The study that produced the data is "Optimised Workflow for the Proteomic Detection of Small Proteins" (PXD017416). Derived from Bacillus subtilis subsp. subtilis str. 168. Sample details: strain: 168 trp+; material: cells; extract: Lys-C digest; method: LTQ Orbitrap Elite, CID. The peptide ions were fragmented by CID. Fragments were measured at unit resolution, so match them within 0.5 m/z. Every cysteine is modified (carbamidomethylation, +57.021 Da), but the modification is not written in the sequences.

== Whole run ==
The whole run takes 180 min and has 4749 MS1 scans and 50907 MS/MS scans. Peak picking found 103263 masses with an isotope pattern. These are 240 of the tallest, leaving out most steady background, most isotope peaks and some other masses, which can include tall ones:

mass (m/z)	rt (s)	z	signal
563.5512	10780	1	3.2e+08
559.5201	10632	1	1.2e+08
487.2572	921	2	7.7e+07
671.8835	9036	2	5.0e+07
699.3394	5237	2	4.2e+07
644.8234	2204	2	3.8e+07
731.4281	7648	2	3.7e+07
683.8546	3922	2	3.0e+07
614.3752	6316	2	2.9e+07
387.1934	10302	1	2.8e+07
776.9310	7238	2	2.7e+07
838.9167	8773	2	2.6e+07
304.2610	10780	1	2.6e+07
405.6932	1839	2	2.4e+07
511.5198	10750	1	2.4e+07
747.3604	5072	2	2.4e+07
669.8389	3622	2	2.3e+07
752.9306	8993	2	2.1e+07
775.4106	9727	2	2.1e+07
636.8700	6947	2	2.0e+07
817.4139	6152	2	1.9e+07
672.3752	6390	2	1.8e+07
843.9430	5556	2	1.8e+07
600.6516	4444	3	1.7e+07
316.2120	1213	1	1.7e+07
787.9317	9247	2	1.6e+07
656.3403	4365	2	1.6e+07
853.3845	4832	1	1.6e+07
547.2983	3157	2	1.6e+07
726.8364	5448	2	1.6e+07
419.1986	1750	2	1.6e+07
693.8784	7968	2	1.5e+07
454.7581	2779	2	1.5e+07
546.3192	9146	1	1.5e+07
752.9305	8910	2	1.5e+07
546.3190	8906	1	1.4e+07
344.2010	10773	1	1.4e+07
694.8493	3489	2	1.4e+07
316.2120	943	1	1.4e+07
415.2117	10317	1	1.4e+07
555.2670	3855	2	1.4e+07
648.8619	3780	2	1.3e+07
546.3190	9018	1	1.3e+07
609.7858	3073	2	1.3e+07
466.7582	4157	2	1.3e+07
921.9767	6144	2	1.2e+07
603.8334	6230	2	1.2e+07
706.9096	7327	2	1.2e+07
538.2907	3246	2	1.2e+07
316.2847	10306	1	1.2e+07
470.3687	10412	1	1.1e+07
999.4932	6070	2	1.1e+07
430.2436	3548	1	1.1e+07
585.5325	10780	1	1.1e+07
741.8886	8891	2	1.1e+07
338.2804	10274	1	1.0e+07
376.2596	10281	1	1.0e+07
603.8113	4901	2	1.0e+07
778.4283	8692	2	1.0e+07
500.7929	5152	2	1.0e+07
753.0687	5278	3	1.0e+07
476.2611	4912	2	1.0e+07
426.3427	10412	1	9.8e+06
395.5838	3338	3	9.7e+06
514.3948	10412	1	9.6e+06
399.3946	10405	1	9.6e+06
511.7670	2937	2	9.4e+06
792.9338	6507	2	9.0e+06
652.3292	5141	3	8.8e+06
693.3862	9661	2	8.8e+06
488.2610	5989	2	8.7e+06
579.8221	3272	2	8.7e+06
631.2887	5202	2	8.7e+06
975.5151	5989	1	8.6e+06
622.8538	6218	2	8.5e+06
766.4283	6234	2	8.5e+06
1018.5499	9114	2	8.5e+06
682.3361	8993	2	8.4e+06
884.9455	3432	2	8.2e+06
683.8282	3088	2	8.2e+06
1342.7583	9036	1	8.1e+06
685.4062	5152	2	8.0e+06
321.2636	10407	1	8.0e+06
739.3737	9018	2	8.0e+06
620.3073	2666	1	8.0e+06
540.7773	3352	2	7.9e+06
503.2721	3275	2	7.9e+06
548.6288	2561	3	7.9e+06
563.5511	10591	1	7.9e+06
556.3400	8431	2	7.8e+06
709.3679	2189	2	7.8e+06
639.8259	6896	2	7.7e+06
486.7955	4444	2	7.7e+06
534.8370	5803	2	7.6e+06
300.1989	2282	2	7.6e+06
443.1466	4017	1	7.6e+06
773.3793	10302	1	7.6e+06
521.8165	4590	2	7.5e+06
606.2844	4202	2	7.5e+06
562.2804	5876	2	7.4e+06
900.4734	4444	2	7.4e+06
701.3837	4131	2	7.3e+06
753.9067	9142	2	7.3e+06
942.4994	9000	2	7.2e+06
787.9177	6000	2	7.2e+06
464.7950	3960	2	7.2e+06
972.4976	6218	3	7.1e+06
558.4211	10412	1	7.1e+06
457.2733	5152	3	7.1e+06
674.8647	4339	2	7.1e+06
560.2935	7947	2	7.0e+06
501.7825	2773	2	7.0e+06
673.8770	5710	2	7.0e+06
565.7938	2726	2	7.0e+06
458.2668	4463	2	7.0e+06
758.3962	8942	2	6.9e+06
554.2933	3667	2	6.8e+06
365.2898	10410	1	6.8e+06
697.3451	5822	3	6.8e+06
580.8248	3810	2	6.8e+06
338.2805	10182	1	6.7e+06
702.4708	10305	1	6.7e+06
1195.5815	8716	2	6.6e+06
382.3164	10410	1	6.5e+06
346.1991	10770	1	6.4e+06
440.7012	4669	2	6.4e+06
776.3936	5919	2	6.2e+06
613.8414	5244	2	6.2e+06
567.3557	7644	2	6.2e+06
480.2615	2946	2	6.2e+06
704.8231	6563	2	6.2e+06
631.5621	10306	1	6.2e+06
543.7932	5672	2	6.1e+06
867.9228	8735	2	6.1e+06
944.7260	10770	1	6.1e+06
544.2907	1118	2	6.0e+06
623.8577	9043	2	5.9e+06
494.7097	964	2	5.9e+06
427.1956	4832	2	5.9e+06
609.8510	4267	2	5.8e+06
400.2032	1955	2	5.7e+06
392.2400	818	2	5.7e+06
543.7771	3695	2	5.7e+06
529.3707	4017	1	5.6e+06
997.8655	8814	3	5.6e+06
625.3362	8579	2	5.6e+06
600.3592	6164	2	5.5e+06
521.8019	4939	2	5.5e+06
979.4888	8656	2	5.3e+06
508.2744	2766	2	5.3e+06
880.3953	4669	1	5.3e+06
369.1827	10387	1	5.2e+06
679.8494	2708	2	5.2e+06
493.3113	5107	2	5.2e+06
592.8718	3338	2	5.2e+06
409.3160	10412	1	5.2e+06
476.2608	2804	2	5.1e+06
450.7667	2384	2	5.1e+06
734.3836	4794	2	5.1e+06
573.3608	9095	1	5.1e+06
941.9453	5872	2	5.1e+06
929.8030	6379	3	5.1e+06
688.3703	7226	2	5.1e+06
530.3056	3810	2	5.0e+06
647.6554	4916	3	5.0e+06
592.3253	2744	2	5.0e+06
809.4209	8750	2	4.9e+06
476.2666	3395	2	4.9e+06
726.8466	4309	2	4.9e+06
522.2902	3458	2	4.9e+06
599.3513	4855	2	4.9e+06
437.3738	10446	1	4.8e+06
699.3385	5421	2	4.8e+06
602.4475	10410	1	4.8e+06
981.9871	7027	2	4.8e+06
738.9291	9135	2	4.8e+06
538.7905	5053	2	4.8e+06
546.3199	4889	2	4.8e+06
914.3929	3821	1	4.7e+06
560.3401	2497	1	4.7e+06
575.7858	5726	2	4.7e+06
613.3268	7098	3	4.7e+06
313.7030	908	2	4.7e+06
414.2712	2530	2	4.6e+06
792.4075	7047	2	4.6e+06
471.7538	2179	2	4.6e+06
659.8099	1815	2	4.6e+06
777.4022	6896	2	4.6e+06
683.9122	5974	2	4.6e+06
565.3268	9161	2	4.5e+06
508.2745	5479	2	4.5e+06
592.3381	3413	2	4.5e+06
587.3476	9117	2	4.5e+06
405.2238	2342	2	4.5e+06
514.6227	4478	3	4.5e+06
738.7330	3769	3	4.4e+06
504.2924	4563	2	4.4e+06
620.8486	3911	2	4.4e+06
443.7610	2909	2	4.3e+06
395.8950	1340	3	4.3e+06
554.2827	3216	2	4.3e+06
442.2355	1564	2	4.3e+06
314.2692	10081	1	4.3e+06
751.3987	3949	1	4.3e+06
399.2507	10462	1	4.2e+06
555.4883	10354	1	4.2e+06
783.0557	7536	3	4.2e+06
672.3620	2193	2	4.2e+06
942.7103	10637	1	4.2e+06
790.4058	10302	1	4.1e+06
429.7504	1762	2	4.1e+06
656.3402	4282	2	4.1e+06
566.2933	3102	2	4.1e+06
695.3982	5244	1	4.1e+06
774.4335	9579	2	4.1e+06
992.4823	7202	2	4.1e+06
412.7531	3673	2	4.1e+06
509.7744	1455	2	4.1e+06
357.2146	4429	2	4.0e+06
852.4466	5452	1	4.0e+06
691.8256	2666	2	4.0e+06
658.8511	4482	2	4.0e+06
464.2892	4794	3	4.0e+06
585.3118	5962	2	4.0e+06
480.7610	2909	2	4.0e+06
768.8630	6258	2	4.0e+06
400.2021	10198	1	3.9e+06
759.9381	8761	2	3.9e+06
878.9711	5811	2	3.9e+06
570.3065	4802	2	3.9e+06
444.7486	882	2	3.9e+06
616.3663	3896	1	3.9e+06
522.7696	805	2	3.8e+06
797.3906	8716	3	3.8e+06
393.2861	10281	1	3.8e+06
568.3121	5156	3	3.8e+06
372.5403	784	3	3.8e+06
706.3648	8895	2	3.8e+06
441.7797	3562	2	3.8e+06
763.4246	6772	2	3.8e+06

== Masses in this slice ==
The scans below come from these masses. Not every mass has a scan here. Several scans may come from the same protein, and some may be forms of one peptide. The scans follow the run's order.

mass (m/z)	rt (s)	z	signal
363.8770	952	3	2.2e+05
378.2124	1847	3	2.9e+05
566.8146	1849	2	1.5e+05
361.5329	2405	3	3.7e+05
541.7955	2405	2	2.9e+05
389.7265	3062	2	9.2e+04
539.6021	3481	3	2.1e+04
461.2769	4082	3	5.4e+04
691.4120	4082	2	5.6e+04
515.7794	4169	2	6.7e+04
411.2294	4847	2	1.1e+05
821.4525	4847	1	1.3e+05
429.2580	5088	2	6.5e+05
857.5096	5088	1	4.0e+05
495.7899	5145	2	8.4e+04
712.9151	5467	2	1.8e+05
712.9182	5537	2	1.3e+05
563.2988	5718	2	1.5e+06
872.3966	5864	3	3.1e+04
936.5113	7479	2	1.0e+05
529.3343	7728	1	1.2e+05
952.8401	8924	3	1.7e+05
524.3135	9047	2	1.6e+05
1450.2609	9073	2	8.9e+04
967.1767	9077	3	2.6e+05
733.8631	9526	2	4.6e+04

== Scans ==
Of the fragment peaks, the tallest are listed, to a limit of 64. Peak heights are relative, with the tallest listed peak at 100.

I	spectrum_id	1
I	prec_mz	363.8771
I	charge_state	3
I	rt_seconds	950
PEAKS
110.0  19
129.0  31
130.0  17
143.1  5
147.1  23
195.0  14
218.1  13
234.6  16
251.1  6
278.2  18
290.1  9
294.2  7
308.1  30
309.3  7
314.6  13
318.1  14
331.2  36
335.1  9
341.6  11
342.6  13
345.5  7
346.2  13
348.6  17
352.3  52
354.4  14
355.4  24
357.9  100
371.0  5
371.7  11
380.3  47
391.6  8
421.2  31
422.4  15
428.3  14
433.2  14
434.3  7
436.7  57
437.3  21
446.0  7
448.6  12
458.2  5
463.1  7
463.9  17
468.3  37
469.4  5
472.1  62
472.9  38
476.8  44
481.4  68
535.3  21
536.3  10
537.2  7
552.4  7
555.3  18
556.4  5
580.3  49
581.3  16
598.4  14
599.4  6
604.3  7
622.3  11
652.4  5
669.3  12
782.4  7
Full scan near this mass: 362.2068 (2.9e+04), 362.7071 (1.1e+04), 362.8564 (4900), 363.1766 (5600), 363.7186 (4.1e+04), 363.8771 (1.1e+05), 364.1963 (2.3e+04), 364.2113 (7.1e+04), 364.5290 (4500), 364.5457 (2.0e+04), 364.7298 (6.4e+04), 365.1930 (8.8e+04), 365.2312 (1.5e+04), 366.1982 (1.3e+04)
Peak assignments:
  147.1 y1 +K
  218.1 y2 +A
  331.2 y3 +L
  468.3 y4 +H
  234.6 y4^2
  555.3 y5 +S
  278.2 y5^2
  669.3 y6 +N
  335.1 y6^2
  782.4 y7 +L
  391.6 y7^2
  448.6 y8^2 +I
  476.8 y9^2 +G
  195.0 b2 +HG
  308.1 b3 +I
  421.2 b4 +L
  535.3 b5 +N
  622.3 b6 +S
  380.3 b7^2 +H
  436.7 b8^2 +L
  472.1 b9^2 +A
  129.0 y1-18
  290.1 b3-18
  604.3 b6-18
  357.9 parent-18^3
  110.0 imm H
  469.4 y4 iso1
  536.3 b5 iso1
  556.4 y5 iso1
Match: HGILNSHLAK (prob. 99%)
Source protein: D-ribose pyranase (B4122_4805, A0AAP1H5W0)

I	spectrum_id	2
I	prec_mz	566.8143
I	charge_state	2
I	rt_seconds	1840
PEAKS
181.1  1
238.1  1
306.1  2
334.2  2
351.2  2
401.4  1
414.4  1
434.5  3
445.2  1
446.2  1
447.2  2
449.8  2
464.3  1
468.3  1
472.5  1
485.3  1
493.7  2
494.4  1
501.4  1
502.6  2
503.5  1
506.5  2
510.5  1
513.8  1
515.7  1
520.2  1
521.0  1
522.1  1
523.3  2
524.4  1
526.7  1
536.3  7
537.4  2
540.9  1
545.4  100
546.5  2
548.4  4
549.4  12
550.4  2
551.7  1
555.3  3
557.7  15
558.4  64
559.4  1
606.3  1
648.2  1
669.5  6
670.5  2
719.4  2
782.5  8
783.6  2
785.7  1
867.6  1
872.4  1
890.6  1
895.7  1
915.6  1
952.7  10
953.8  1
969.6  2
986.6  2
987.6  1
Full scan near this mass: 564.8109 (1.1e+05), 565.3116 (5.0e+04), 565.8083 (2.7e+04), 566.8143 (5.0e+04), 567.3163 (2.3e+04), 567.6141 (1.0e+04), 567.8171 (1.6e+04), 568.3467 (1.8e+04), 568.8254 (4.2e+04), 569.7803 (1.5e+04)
Relative to scan 1, this peptide measures about 43.00 Da heavier. Shared peaks include scan 1's y5, y6 and y7. Shifted by that mass: scan 1's b3 to 351.2.
Peak assignments:
  555.3 y5
  669.5 y6 +N
  782.5 y7 +L
  952.7 y9 +GI
  351.2 b3 +[Carbamyl]-HGI
  557.7 parent-18^2
  670.5 y6 iso1
  783.6 y7 iso1
  953.8 y9 iso1
Match: [Carbamyl]-HGILNSHLAK (prob. 85%)
Source protein: D-ribose pyranase (B4122_4805, A0AAP1H5W0)

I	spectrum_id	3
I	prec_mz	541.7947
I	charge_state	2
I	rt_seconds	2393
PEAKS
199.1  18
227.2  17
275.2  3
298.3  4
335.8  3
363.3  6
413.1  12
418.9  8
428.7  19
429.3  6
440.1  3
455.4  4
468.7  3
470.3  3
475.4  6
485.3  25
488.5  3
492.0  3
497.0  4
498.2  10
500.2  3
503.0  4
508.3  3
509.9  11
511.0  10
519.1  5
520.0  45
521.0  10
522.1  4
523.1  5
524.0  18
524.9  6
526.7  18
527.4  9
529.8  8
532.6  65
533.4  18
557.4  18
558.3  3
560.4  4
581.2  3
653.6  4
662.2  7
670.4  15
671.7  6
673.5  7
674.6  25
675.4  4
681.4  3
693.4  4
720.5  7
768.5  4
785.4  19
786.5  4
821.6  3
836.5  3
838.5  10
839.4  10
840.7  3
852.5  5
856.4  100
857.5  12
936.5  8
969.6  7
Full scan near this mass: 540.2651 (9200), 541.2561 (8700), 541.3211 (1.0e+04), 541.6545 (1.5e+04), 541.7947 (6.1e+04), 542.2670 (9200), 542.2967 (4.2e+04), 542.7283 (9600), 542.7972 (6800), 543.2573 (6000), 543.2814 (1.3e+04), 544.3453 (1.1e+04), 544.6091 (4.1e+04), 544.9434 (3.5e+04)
Peak assignments:
  363.3 y3 +TDK
  500.2 y4 +H
  557.4 y5 +G
  670.4 y6 +L
  335.8 y6^2
  785.4 y7 +D
  856.4 y8 +A
  428.7 y8^2
  969.6 y9 +L
  485.3 y9^2
  227.2 b2 +IL
  298.3 b3 +A
  720.5 b7
  821.6 b8 +T
  936.5 b9 +D
  838.5 y8-18
  839.4 y8-17
  508.3 b5-18
  199.1 a2
  532.6 parent-18^2
  558.3 y5 iso1
  786.5 y7 iso1
  857.5 y8 iso1
Match: ILADLGHTDK (prob. 99%)
Source protein: D-ribose pyranase (B4122_4805, A0AAP1H5W0)

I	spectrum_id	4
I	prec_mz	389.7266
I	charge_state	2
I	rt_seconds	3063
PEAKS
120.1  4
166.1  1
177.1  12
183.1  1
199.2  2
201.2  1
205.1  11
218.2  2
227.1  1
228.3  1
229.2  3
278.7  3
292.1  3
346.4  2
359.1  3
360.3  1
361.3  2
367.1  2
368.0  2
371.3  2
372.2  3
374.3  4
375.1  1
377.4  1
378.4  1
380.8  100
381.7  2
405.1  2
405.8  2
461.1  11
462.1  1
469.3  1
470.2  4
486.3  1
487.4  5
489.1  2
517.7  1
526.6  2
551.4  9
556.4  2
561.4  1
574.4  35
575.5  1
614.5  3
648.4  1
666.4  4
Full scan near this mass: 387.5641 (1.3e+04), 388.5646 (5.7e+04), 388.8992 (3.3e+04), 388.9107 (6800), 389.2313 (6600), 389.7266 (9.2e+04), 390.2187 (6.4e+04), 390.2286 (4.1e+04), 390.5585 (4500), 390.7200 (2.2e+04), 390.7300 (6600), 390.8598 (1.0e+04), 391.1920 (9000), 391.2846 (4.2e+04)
Peak assignments:
  374.3 y4
  487.4 y5 +L
  574.4 y6 +S
  205.1 b2 +GF
  292.1 b3 +S
  470.2 y5-17
  278.7 y6-18^2
  614.5 b7-18
  177.1 a2
  380.8 parent-18^2
  120.1 imm F
  375.1 y4 iso1
  575.5 y6 iso1
Match: GFSLGVAK (prob. 99%)
Source protein: Pyruvate dehydrogenase inhibitor (pdhI, Q45063)

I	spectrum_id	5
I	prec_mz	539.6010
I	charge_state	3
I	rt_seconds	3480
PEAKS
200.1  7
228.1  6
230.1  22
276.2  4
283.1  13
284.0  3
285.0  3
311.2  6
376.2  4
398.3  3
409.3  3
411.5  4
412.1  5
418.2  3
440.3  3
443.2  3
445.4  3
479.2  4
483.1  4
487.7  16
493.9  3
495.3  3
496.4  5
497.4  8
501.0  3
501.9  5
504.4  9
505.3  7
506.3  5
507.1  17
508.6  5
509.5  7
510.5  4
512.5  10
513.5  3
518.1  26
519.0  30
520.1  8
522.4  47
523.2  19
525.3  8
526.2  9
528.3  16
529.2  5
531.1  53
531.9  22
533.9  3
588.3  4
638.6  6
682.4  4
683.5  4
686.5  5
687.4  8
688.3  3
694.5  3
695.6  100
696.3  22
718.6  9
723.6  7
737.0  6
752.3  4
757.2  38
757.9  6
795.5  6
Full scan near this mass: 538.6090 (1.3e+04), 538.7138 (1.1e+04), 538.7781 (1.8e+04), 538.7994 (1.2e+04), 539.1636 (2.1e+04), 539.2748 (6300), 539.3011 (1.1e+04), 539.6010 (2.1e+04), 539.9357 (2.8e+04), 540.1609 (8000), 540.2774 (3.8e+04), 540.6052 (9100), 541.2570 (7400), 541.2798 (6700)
Peak assignments:
  276.2 y2 +EK
  682.4 y5 +YDQ
  795.5 y6 +L
  398.3 y6^2
  695.6 y11^2
  228.1 b2 +NI
  443.2 b4 +NT
  519.0 y4 or y8^2
Match: NINTHLELYDQEK (prob. 95%)
Source protein: Chromosome partition protein Smc (smc, P51834)

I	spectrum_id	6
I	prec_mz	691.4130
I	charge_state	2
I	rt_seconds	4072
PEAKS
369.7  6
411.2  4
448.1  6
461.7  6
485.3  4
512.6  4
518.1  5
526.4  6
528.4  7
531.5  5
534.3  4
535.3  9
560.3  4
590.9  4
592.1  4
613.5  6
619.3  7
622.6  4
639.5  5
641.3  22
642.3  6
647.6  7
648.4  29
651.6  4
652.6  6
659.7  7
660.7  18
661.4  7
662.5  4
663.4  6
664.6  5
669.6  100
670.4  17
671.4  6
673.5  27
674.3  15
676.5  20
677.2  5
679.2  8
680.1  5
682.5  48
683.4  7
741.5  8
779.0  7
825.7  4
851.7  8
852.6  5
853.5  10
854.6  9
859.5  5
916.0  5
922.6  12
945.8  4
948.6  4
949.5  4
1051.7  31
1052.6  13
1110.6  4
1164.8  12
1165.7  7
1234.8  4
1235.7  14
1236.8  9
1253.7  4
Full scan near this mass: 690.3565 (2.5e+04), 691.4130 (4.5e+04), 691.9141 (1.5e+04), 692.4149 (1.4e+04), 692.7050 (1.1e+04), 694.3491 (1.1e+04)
Peak assignments:
  531.5 y5
  741.5 y7 +PL
  854.6 y8 +L
  528.4 b5
  641.3 b6 +L
  851.7 b8 +PL
  922.6 b9 +A
  1051.7 b10 +E
  1164.8 b11 +L
  1235.7 b12 +A
  682.5 parent-18^2
  642.3 b6 iso1
  852.6 b8 iso1
  1052.6 b10 iso1
  1165.7 b11 iso1
  1236.8 b12 iso1
Match: RVSANLPLAELAK (prob. 99%)
Source protein: Uncharacterized oxidoreductase YfjR (yfjR, O34969)

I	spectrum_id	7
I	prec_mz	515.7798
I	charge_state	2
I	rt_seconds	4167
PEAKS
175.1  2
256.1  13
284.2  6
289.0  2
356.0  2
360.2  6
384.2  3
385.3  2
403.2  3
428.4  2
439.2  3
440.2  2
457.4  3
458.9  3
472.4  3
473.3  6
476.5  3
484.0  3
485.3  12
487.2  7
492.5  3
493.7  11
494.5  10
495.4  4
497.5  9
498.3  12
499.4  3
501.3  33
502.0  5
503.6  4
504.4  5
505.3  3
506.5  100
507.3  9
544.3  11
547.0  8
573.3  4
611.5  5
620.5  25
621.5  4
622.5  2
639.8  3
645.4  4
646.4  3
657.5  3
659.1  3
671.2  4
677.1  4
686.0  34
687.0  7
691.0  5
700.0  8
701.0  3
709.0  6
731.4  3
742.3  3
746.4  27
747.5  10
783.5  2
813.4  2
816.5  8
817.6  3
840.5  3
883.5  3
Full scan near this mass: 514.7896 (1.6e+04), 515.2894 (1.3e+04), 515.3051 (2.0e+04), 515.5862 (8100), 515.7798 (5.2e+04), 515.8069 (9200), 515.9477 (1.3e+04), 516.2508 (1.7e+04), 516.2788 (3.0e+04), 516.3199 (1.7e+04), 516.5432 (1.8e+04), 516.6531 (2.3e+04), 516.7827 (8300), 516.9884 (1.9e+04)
Peak assignments:
  289.0 y3 +AAK
  360.2 y4 +A
  473.3 y5 +L
  544.3 y6 +A
  657.5 y7 +L
  487.2 b4
  671.2 b6 +AL
  742.3 b7 +A
  813.4 b8 +A
  506.5 parent-18^2
Match: [Carbamyl]-DTNLALAAAK (prob. 70%)
Source protein: Uncharacterized oxidoreductase YfjR (yfjR, O34969), if the peptide is right

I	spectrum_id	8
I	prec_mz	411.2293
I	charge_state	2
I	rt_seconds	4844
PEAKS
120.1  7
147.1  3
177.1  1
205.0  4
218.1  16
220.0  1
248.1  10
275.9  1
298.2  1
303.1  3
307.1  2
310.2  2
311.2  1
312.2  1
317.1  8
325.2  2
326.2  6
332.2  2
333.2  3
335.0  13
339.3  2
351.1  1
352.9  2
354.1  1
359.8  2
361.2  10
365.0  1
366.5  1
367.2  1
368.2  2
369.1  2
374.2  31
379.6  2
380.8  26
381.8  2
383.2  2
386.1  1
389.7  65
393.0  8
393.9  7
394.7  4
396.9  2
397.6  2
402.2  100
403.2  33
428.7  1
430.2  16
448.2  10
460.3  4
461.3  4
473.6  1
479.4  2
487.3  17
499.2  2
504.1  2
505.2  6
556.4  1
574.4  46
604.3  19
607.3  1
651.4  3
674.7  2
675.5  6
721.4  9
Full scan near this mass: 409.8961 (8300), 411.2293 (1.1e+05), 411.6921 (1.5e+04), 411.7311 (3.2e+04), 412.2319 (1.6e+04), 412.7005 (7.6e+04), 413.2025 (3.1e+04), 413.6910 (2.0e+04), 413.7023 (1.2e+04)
Relative to scan 4, the neutral mass is about 43.01 Da heavier. The peaks in common include that scan's y4, y5 and y6. Moved by the same mass: that scan's b2 to 248.1, b3 to 335.0.
Peak assignments:
  147.1 y1 +K
  218.1 y2 +A
  374.2 y4 +GV
  487.3 y5 +L
  574.4 y6 +S
  721.4 y7 +F
  361.2 y7^2
  248.1 b2 +[Carbamyl]-GF
  335.0 b3 +S
  448.2 b4 +L
  505.2 b5 +G
  604.3 b6 +V
  675.5 b7 +A
  430.2 b4-18
  307.1 a3
  317.1 b3-18 or y3
  402.2 parent-18^2
  120.1 imm F
Match: [Carbamyl]-GFSLGVAK (prob. 90%)
Source protein: Pyruvate dehydrogenase inhibitor (pdhI, Q45063)

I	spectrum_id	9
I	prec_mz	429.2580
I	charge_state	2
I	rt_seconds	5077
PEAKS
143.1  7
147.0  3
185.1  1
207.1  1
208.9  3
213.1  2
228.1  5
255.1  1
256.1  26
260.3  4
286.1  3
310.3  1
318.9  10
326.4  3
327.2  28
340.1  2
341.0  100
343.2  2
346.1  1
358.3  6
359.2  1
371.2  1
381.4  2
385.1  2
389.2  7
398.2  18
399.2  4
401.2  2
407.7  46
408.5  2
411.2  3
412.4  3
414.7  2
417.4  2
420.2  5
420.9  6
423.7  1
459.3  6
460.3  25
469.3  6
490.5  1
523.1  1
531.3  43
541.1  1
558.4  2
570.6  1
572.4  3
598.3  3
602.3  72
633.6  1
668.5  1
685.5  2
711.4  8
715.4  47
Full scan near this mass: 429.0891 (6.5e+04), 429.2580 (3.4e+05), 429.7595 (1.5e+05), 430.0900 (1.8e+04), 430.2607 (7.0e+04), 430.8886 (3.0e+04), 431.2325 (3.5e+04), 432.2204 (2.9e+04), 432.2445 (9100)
Peak assignments:
  147.0 y1 +K
  260.3 y2 +I
  389.2 y3 +E
  460.3 y4 +A
  531.3 y5 +A
  602.3 y6 +A
  715.4 y7 +I
  358.3 y7^2
  143.1 b1 +[Carbamyl]-V
  256.1 b2 +I
  327.2 b3 +A
  398.2 b4 +A
  469.3 b5 +A
  598.3 b6 +E
  711.4 b7 +I
  228.1 a2
  399.2 b4 iso1
Match: [Carbamyl]-VIAAAEIK (prob. 85%)
Source protein: D-ribose pyranase (B4122_4805, A0AAP1H5W0)

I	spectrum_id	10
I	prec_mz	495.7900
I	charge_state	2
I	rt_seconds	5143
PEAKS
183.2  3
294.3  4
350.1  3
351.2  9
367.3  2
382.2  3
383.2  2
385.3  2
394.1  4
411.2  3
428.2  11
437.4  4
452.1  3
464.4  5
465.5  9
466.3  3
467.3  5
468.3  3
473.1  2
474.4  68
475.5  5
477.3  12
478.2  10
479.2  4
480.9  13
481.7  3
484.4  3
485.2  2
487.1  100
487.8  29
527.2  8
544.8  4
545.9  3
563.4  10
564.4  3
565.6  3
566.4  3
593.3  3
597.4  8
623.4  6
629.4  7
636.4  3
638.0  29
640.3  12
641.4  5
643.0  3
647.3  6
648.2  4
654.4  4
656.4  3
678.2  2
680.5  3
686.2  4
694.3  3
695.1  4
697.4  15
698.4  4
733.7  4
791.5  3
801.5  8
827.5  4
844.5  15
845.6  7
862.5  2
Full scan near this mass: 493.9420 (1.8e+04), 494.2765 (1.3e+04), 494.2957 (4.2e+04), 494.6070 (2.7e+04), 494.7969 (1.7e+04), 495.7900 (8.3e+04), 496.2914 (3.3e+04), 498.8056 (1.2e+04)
Peak assignments:
  294.3 y2 +FK
  351.2 y3 +G
  464.4 y4 +I
  563.4 y5 +V
  791.5 y7 +LD
  428.2 b3 +[Carbamyl]-RLD
  527.2 b4 +V
  640.3 b5 +I
  697.4 b6 +G
  844.5 b7 +F
  411.2 b3-17
  623.4 b5-17
  680.5 b6-17
  827.5 b7-17
  487.1 parent-18^2
  487.8 parent-17^2
  564.4 y5 iso1
  641.4 b5 iso1
  698.4 b6 iso1
  845.6 b7 iso1
Match: [Carbamyl]-RLDVIGFK (prob. 85%)
Source protein: Chromosome partition protein Smc (smc, P51834)

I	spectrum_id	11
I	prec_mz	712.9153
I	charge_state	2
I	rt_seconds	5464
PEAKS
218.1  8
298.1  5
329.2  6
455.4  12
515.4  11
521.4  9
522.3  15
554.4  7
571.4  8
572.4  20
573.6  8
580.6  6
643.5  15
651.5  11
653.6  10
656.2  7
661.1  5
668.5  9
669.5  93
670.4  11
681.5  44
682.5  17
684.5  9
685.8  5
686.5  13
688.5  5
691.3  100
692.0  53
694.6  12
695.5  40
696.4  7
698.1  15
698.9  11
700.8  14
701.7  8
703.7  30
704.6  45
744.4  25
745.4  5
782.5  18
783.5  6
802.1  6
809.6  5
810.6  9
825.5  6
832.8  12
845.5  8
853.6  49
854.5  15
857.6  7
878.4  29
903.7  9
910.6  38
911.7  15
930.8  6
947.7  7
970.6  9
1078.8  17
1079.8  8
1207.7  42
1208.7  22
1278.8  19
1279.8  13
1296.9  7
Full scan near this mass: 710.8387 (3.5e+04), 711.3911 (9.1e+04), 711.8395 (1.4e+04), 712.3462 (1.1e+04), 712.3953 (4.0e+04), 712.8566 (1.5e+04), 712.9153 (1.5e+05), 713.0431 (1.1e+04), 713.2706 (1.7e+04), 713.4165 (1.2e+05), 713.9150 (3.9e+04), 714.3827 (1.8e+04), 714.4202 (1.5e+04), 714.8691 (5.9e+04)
Peak assignments:
  218.1 y2 +AK
  515.4 y5 +PAE
  572.4 y6 +G
  643.5 y7 +A
  744.4 y8 +T
  857.6 y9 +I
  970.6 y10 +I
  656.2 y13^2 +ALR
  455.4 b4
  681.5 b6 +II
  782.5 b7 +T
  853.6 b8 +A
  910.6 b9 +G
  1078.8 b11 +PA
  1207.7 b12 +E
  1278.8 b13 +A
  329.2 y3-18
  554.4 y6-18
  703.7 parent-18^2
  573.6 y6 iso1
  682.5 b6 iso1
  745.4 y8 iso1
  783.5 b7 iso1
  854.5 b8 iso1
  911.7 b9 iso1
  1079.8 b11 iso1
  1208.7 b12 iso1
  1279.8 b13 iso1
Match: [Carbamyl]-AALRIITAGPAEAK (prob. 80%)
Source protein: Uncharacterized oxidoreductase YfjR (yfjR, O34969), if the peptide is right

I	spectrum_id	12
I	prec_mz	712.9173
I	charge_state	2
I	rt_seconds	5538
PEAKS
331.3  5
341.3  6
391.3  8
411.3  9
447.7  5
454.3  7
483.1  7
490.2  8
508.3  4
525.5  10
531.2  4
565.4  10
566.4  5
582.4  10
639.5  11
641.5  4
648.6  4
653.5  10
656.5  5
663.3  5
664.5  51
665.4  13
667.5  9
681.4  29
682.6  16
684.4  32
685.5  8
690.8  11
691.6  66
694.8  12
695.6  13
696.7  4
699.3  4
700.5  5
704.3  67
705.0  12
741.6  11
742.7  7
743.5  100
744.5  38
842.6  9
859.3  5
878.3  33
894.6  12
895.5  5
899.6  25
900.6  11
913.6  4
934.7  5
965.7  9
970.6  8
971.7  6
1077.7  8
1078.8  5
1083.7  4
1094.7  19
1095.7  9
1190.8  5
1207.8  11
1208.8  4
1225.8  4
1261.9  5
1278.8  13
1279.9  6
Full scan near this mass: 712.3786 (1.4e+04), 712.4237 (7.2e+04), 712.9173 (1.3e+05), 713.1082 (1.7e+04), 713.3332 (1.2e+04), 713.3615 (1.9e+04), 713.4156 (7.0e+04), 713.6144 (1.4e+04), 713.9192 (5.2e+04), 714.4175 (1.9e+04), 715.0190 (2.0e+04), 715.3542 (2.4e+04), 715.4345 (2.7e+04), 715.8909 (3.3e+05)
Peak assignments:
  331.3 y3 +LAK
  741.6 y7
  1225.8 y12
  684.4 b6
  894.6 b8 +PL
  965.7 b9 +A
  1094.7 b10 +E
  1207.8 b11 +L
  1278.8 b12 +A
  667.5 b6-17
  1077.7 b10-17
  1190.8 b11-17
  1261.9 b12-17
  656.5 a6
  704.3 parent-18^2
  685.5 b6 iso1
  742.7 y7 iso1
  895.5 b8 iso1
  1078.8 b10-17 iso1
  1095.7 b10 iso1
  1279.9 b12 iso1
Match: [Carbamyl]-RVSANLPLAELAK (prob. 45%)
Source protein: Uncharacterized oxidoreductase YfjR (yfjR, O34969), if the peptide is right

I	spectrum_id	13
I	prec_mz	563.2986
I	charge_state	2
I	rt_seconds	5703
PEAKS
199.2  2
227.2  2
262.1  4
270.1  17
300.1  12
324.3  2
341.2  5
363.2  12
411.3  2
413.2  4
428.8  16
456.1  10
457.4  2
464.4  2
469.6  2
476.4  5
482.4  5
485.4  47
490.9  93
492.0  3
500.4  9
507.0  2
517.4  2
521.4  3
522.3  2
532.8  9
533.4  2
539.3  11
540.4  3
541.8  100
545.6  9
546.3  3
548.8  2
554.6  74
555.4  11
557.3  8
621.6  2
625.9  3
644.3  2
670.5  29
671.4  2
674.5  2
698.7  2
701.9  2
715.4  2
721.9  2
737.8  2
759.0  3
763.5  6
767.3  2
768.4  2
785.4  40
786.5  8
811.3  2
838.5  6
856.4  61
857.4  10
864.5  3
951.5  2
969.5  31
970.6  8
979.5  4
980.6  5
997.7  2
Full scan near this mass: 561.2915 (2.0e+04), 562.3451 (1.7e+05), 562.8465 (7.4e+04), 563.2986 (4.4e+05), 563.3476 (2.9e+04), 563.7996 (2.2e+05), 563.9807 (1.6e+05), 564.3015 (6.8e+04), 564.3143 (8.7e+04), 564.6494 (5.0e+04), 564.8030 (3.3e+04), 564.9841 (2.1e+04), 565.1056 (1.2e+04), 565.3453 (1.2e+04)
Compared with scan 3, the neutral mass is about 43.01 Da heavier. The peaks in common include scan 3's y4, y5, y6, y7, y8, y8^2, y9 and y9^2. Moved by the same mass: scan 3's b3 to 341.2, b7 to 763.5, b8 to 864.5, b9 to 979.5.
Peak assignments:
  262.1 y2 +DK
  363.2 y3 +T
  500.4 y4 +H
  557.3 y5 +G
  670.5 y6 +L
  785.4 y7 +D
  856.4 y8 +A
  428.8 y8^2
  969.5 y9 +L
  485.4 y9^2
  341.2 b3 +[Carbamyl]-ILA
  456.1 b4 +D
  763.5 b7 +LGH
  864.5 b8 +T
  979.5 b9 +D
  539.3 y5-18
  767.3 y7-18
  838.5 y8-18
  270.1 b2 or y5-18^2
  554.6 parent-18^2
  540.4 y5-18 iso1
  671.4 y6 iso1
  786.5 y7 iso1
  857.4 y8 iso1
  970.6 y9 iso1
Match: [Carbamyl]-ILADLGHTDK (prob. 85%)
Source protein: D-ribose pyranase (B4122_4805, A0AAP1H5W0)

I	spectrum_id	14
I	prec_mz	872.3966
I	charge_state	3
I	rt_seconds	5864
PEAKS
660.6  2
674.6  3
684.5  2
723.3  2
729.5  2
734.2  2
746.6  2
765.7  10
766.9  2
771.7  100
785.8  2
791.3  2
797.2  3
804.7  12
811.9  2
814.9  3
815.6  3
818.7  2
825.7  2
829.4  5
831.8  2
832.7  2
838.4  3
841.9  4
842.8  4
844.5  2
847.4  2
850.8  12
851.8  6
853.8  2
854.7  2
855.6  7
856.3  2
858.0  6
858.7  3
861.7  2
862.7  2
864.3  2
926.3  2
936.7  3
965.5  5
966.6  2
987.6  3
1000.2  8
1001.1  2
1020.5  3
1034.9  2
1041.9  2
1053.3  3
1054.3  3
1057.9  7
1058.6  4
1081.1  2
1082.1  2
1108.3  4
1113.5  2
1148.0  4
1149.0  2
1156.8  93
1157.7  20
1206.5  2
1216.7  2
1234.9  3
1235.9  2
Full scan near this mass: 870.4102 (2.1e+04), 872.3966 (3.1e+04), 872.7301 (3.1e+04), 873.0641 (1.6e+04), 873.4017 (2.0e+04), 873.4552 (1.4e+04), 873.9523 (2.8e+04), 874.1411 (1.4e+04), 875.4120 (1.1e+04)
Peak assignments:
  965.5 y7
  814.9 y12^2
  1156.8 y19^2
  771.7 y19^3
  804.7 y20^3 +V
  987.6 b10
  765.7 y19-18^3 or y19-17^3
  966.6 y7 iso1
Match: FGVPTDGAEIYVTHYPCIQCCK (prob. 90%)
Source protein: ComE operon protein 2 (comEB, P32393)

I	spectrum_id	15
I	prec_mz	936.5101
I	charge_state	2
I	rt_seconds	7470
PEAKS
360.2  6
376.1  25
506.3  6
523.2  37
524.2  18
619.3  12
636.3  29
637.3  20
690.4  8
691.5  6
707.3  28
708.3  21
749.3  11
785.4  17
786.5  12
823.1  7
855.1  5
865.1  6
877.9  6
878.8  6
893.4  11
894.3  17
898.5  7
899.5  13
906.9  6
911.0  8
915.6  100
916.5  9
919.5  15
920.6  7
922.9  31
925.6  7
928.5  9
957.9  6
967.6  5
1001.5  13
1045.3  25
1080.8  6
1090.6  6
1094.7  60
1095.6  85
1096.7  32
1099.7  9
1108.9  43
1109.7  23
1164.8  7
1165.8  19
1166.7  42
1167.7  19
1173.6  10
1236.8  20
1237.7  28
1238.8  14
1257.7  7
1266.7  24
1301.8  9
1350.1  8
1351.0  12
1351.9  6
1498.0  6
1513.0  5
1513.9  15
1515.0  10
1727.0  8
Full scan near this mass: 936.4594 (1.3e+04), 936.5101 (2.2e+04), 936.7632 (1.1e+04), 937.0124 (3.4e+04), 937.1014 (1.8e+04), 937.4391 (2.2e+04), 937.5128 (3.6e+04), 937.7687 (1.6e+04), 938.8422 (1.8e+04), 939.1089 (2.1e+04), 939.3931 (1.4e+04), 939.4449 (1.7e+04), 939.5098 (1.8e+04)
Peak assignments:
  360.2 y4
  785.4 y8
  898.5 y9 +L
  1094.7 y11 +PV
  1165.8 y12 +A
  1236.8 y13 +A
  376.1 b3 +[Carbamyl]-GQF
  523.2 b4 +F
  636.3 b5 +L
  707.3 b6 +A
  1513.0 b14
  506.3 b4-17
  619.3 b5-17
  690.4 b6-17
Match: [Carbamyl]-GQFFLAAPVLGRPDAAAK (prob. 40%)
Source protein: Uncharacterized oxidoreductase YfjR (yfjR, O34969), if the peptide is right

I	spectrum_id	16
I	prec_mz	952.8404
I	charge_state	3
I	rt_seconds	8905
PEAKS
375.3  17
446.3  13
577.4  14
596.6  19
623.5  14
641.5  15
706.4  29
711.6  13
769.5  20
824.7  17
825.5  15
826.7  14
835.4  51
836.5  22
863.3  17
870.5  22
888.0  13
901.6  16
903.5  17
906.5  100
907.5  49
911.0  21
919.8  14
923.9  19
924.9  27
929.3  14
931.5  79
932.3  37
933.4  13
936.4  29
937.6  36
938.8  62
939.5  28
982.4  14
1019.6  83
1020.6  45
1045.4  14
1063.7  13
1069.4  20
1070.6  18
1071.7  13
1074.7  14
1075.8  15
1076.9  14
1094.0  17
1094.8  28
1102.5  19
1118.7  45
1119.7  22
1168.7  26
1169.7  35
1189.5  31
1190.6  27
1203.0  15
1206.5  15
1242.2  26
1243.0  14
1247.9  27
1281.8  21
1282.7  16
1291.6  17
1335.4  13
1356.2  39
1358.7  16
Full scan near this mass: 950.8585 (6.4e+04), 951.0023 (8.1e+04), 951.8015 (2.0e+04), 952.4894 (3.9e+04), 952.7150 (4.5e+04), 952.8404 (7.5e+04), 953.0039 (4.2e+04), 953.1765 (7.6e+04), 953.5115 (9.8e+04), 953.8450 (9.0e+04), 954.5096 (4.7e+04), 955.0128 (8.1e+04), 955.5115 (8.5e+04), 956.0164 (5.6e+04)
Peak assignments:
  375.3 y3 +VEK
  446.3 y4 +A
  577.4 y5 +M
  706.4 y6 +E
  835.4 y7 +E
  906.5 y8 +A
  1019.6 y9 +L
  1118.7 y10 +V
  1189.5 y11 +A
  1094.0 y21^2
  824.7 b8
  937.6 b9 +L
  919.8 b18^2
  1291.6 b25^2
  1356.2 b26^2 +E
  836.5 y7 iso1
  907.5 y8 iso1
  1020.6 y9 iso1
  1119.7 y10 iso1
  1190.6 y11 iso1
Match: IDLSLKPGLPAFQDTAAVLAEEMAVEK (prob. 99%)
Source protein: D-ribose pyranase (B4122_4805, A0AAP1H5W0)

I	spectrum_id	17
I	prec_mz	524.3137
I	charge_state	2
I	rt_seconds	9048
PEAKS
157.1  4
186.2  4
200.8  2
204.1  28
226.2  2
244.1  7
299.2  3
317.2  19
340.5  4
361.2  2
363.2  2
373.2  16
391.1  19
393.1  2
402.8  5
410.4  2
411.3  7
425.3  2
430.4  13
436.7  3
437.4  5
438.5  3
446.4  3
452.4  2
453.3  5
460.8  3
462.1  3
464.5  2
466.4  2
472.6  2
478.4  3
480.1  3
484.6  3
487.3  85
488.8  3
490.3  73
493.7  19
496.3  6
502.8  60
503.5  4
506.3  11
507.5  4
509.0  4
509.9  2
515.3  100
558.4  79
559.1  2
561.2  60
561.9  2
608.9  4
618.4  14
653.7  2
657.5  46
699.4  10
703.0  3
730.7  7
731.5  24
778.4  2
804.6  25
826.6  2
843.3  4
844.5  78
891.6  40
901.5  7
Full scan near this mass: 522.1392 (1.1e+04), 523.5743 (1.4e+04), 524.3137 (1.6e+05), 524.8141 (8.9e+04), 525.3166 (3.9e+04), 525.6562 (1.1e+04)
Peak assignments:
  204.1 y2 +GK
  317.2 y3 +I
  430.4 y4 +L
  487.3 y5 +G
  558.4 y6 +A
  657.5 y7 +V
  804.6 y8 +F
  402.8 y8^2
  891.6 y9 +S
  157.1 b1 +[Carbamyl]-L
  244.1 b2 +S
  391.1 b3 +F
  490.3 b4 +V
  561.2 b5 +A
  618.4 b6 +G
  731.5 b7 +L
  844.5 b8 +I
  901.5 b9 +G
  186.2 y2-18
  299.2 y3-18
  226.2 b2-18
  373.2 b3-18
  363.2 a3
  515.3 parent-18^2
Match: [Carbamyl]-LSFVAGLIGK (prob. 90%)
Source protein: ComE operon protein 2 (comEB, P32393)

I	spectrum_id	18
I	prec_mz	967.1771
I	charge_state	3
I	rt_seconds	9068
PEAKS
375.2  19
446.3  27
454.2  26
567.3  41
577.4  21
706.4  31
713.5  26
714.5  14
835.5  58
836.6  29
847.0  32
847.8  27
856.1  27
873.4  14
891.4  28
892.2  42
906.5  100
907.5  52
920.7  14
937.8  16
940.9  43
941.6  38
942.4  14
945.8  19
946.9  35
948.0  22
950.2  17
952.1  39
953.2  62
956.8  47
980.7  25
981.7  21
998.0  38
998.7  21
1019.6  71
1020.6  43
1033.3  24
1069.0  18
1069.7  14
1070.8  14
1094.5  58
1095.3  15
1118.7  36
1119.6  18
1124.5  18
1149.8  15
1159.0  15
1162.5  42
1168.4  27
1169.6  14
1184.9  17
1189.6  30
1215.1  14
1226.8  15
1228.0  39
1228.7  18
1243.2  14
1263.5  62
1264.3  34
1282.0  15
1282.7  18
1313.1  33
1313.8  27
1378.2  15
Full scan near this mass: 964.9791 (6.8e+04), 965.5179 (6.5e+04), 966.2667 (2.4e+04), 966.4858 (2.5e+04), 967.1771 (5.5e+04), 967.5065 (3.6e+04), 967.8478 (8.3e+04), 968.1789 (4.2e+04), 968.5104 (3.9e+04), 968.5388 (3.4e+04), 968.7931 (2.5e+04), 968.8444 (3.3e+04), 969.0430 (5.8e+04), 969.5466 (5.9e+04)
Peak assignments:
  375.2 y3 +VEK
  446.3 y4 +A
  577.4 y5 +M
  706.4 y6 +E
  835.5 y7 +E
  906.5 y8 +A
  1019.6 y9 +L
  1118.7 y10 +V
  1189.6 y11 +A
  1094.5 y21^2
  1215.1 y23^2 +LK
  713.5 b6
  980.7 b9 +PGL
  856.1 b16^2
  891.4 b17^2 +A
  940.9 b18^2 +V
  998.0 b19^2 +L
  1033.3 b20^2 +A
  1162.5 b22^2 +EE
  1228.0 b23^2 +M
  1263.5 b24^2 +A
  1313.1 b25^2 +V
  847.0 b16-18^2
  714.5 b6 iso1
  836.6 y7 iso1
  907.5 y8 iso1
  1020.6 y9 iso1
  1119.6 y10 iso1
Match: [Carbamyl]-IDLSLKPGLPAFQDTAAVLAEEMAVEK (prob. 50%); alternatively IDLSLK[Carbamyl]PGLPAFQDTAAVLAEEMAVEK (prob. 5%)
Source protein: D-ribose pyranase (B4122_4805, A0AAP1H5W0), if the peptide is right

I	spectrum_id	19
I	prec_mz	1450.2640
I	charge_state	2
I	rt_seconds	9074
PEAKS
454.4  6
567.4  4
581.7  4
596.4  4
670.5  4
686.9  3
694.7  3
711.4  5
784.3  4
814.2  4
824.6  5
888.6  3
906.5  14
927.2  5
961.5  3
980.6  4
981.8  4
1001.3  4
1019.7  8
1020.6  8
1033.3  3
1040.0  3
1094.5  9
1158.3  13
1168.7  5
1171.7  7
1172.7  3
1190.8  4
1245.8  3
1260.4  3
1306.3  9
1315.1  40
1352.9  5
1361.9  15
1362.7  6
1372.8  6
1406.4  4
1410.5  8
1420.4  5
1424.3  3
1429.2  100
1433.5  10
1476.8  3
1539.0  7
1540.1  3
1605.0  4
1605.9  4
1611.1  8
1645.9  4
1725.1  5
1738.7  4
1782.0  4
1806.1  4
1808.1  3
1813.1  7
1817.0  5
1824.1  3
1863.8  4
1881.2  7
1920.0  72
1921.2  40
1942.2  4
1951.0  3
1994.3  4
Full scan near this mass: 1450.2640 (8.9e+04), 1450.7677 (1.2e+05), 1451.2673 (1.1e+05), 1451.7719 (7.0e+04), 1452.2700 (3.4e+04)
Peak assignments:
  906.5 y8
  1019.7 y9 +L
  1361.9 y13
  1476.8 y14 +D
  1605.0 y15 +Q
  1920.0 y18 +PAF
  1094.5 y21^2 +PGL
  1158.3 y22^2 +K
  1315.1 y25^2 +LSL
  1539.0 b14
  1782.0 b17 +TAA
  1881.2 b18 +V
  1994.3 b19 +L
  888.6 y8-18
  1171.7 y11-18
  1806.1 y17-17
  454.4 b4-18
  567.4 b5-18
  1362.7 y13 iso1
  1540.1 b14 iso1
  1605.9 y15 iso1
  1921.2 y18 iso1
Match: [Carbamyl]-IDLSLKPGLPAFQDTAAVLAEEMAVEK (prob. 35%)
Source protein: D-ribose pyranase (B4122_4805, A0AAP1H5W0), if the peptide is right

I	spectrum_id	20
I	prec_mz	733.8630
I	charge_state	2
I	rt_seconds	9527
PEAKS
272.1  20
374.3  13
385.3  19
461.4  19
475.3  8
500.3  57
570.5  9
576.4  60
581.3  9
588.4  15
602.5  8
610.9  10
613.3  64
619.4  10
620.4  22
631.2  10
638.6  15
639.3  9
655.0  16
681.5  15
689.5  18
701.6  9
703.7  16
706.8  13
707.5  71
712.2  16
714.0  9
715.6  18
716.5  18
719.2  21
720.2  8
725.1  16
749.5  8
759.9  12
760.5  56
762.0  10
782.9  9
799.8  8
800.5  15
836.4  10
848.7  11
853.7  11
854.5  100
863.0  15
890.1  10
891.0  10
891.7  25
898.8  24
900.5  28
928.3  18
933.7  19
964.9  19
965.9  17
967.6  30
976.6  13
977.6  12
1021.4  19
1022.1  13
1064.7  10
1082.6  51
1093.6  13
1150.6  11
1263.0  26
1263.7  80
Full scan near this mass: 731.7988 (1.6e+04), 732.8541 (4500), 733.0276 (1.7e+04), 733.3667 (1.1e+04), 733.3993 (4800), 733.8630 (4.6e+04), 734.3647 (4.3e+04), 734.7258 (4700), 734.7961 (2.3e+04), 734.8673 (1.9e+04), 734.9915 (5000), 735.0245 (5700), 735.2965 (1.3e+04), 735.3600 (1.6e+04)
Peak assignments:
  374.3 y4
  461.4 y5 +S
  576.4 y6 +D
  707.5 y7 +M
  854.5 y8 +F
  967.6 y9 +L
  1082.6 y10 +D
  655.0 y12^2 +II
  272.1 b2 +[Carbamyl]-DI
  385.3 b3 +I
  500.3 b4 +D
  613.3 b5 +L
  760.5 b6 +F
  1093.6 b9 +MDS
  1150.6 b10 +G
  1263.7 b11 +L
  836.4 y8-18
  725.1 parent-18^2
Match: [Carbamyl]-DIIDLFMDSGLGK (prob. 90%)
Source protein: Chromosome partition protein Smc (smc, P51834)

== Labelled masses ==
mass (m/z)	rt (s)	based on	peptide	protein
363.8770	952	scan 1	HGILNSHLAK	D-ribose pyranase (A0AAP1H5W0)
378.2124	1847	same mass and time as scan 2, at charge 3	[Carbamyl]-HGILNSHLAK	D-ribose pyranase (A0AAP1H5W0)
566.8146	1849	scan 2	[Carbamyl]-HGILNSHLAK	D-ribose pyranase (A0AAP1H5W0)
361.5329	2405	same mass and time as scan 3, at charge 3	ILADLGHTDK	D-ribose pyranase (A0AAP1H5W0)
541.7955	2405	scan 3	ILADLGHTDK	D-ribose pyranase (A0AAP1H5W0)
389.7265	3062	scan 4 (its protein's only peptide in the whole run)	GFSLGVAK	pdhI (rests on one peptide)
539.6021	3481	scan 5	NINTHLELYDQEK	smc
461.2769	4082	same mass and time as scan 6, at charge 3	RVSANLPLAELAK	yfjR
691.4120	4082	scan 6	RVSANLPLAELAK	yfjR
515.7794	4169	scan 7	[Carbamyl]-DTNLALAAAK (uncertain)	yfjR, if the peptide is right
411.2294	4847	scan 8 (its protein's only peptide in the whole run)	[Carbamyl]-GFSLGVAK	pdhI (rests on one peptide)
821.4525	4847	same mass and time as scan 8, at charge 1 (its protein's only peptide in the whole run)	[Carbamyl]-GFSLGVAK	pdhI (rests on one peptide)
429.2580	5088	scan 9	[Carbamyl]-VIAAAEIK	D-ribose pyranase (A0AAP1H5W0)
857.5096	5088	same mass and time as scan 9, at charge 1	[Carbamyl]-VIAAAEIK	D-ribose pyranase (A0AAP1H5W0)
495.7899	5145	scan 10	[Carbamyl]-RLDVIGFK	smc
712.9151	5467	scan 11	[Carbamyl]-AALRIITAGPAEAK (uncertain)	yfjR, if the peptide is right
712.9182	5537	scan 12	[Carbamyl]-RVSANLPLAELAK (only a guess)	yfjR, if the peptide is right
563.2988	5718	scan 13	[Carbamyl]-ILADLGHTDK	D-ribose pyranase (A0AAP1H5W0)
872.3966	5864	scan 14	FGVPTDGAEIYVTHYPCIQCCK	comEB
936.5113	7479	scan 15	[Carbamyl]-GQFFLAAPVLGRPDAAAK (only a guess)	yfjR, if the peptide is right
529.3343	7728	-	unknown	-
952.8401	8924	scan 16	IDLSLKPGLPAFQDTAAVLAEEMAVEK	D-ribose pyranase (A0AAP1H5W0)
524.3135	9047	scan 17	[Carbamyl]-LSFVAGLIGK	comEB
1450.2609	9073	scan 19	[Carbamyl]-IDLSLKPGLPAFQDTAAVLAEEMAVEK (only a guess)	D-ribose pyranase (A0AAP1H5W0), if the peptide is right
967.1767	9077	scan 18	[Carbamyl]-IDLSLKPGLPAFQDTAAVLAEEMAVEK (only a guess)	D-ribose pyranase (A0AAP1H5W0), if the peptide is right
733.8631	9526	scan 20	[Carbamyl]-DIIDLFMDSGLGK	smc

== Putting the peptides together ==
- Scans 1, 2, 3, 9, 13 and 16: 4 peptides of D-ribose pyranase (B4122_4805, A0AAP1H5W0). These scans cover residues 4-23 and 40-74 of its 348 residues. Scans 18 and 19 may belong here too.
- Scans 5, 10 and 20: 3 peptides of Chromosome partition protein Smc (smc, P51834). These scans cover residues 5-12, 123-135 and 744-756 of its 1186 residues.
- Scans 14 and 17: 2 peptides of ComE operon protein 2 (comEB, P32393). These scans cover residues 82-103 and 154-163 of its 189 residues.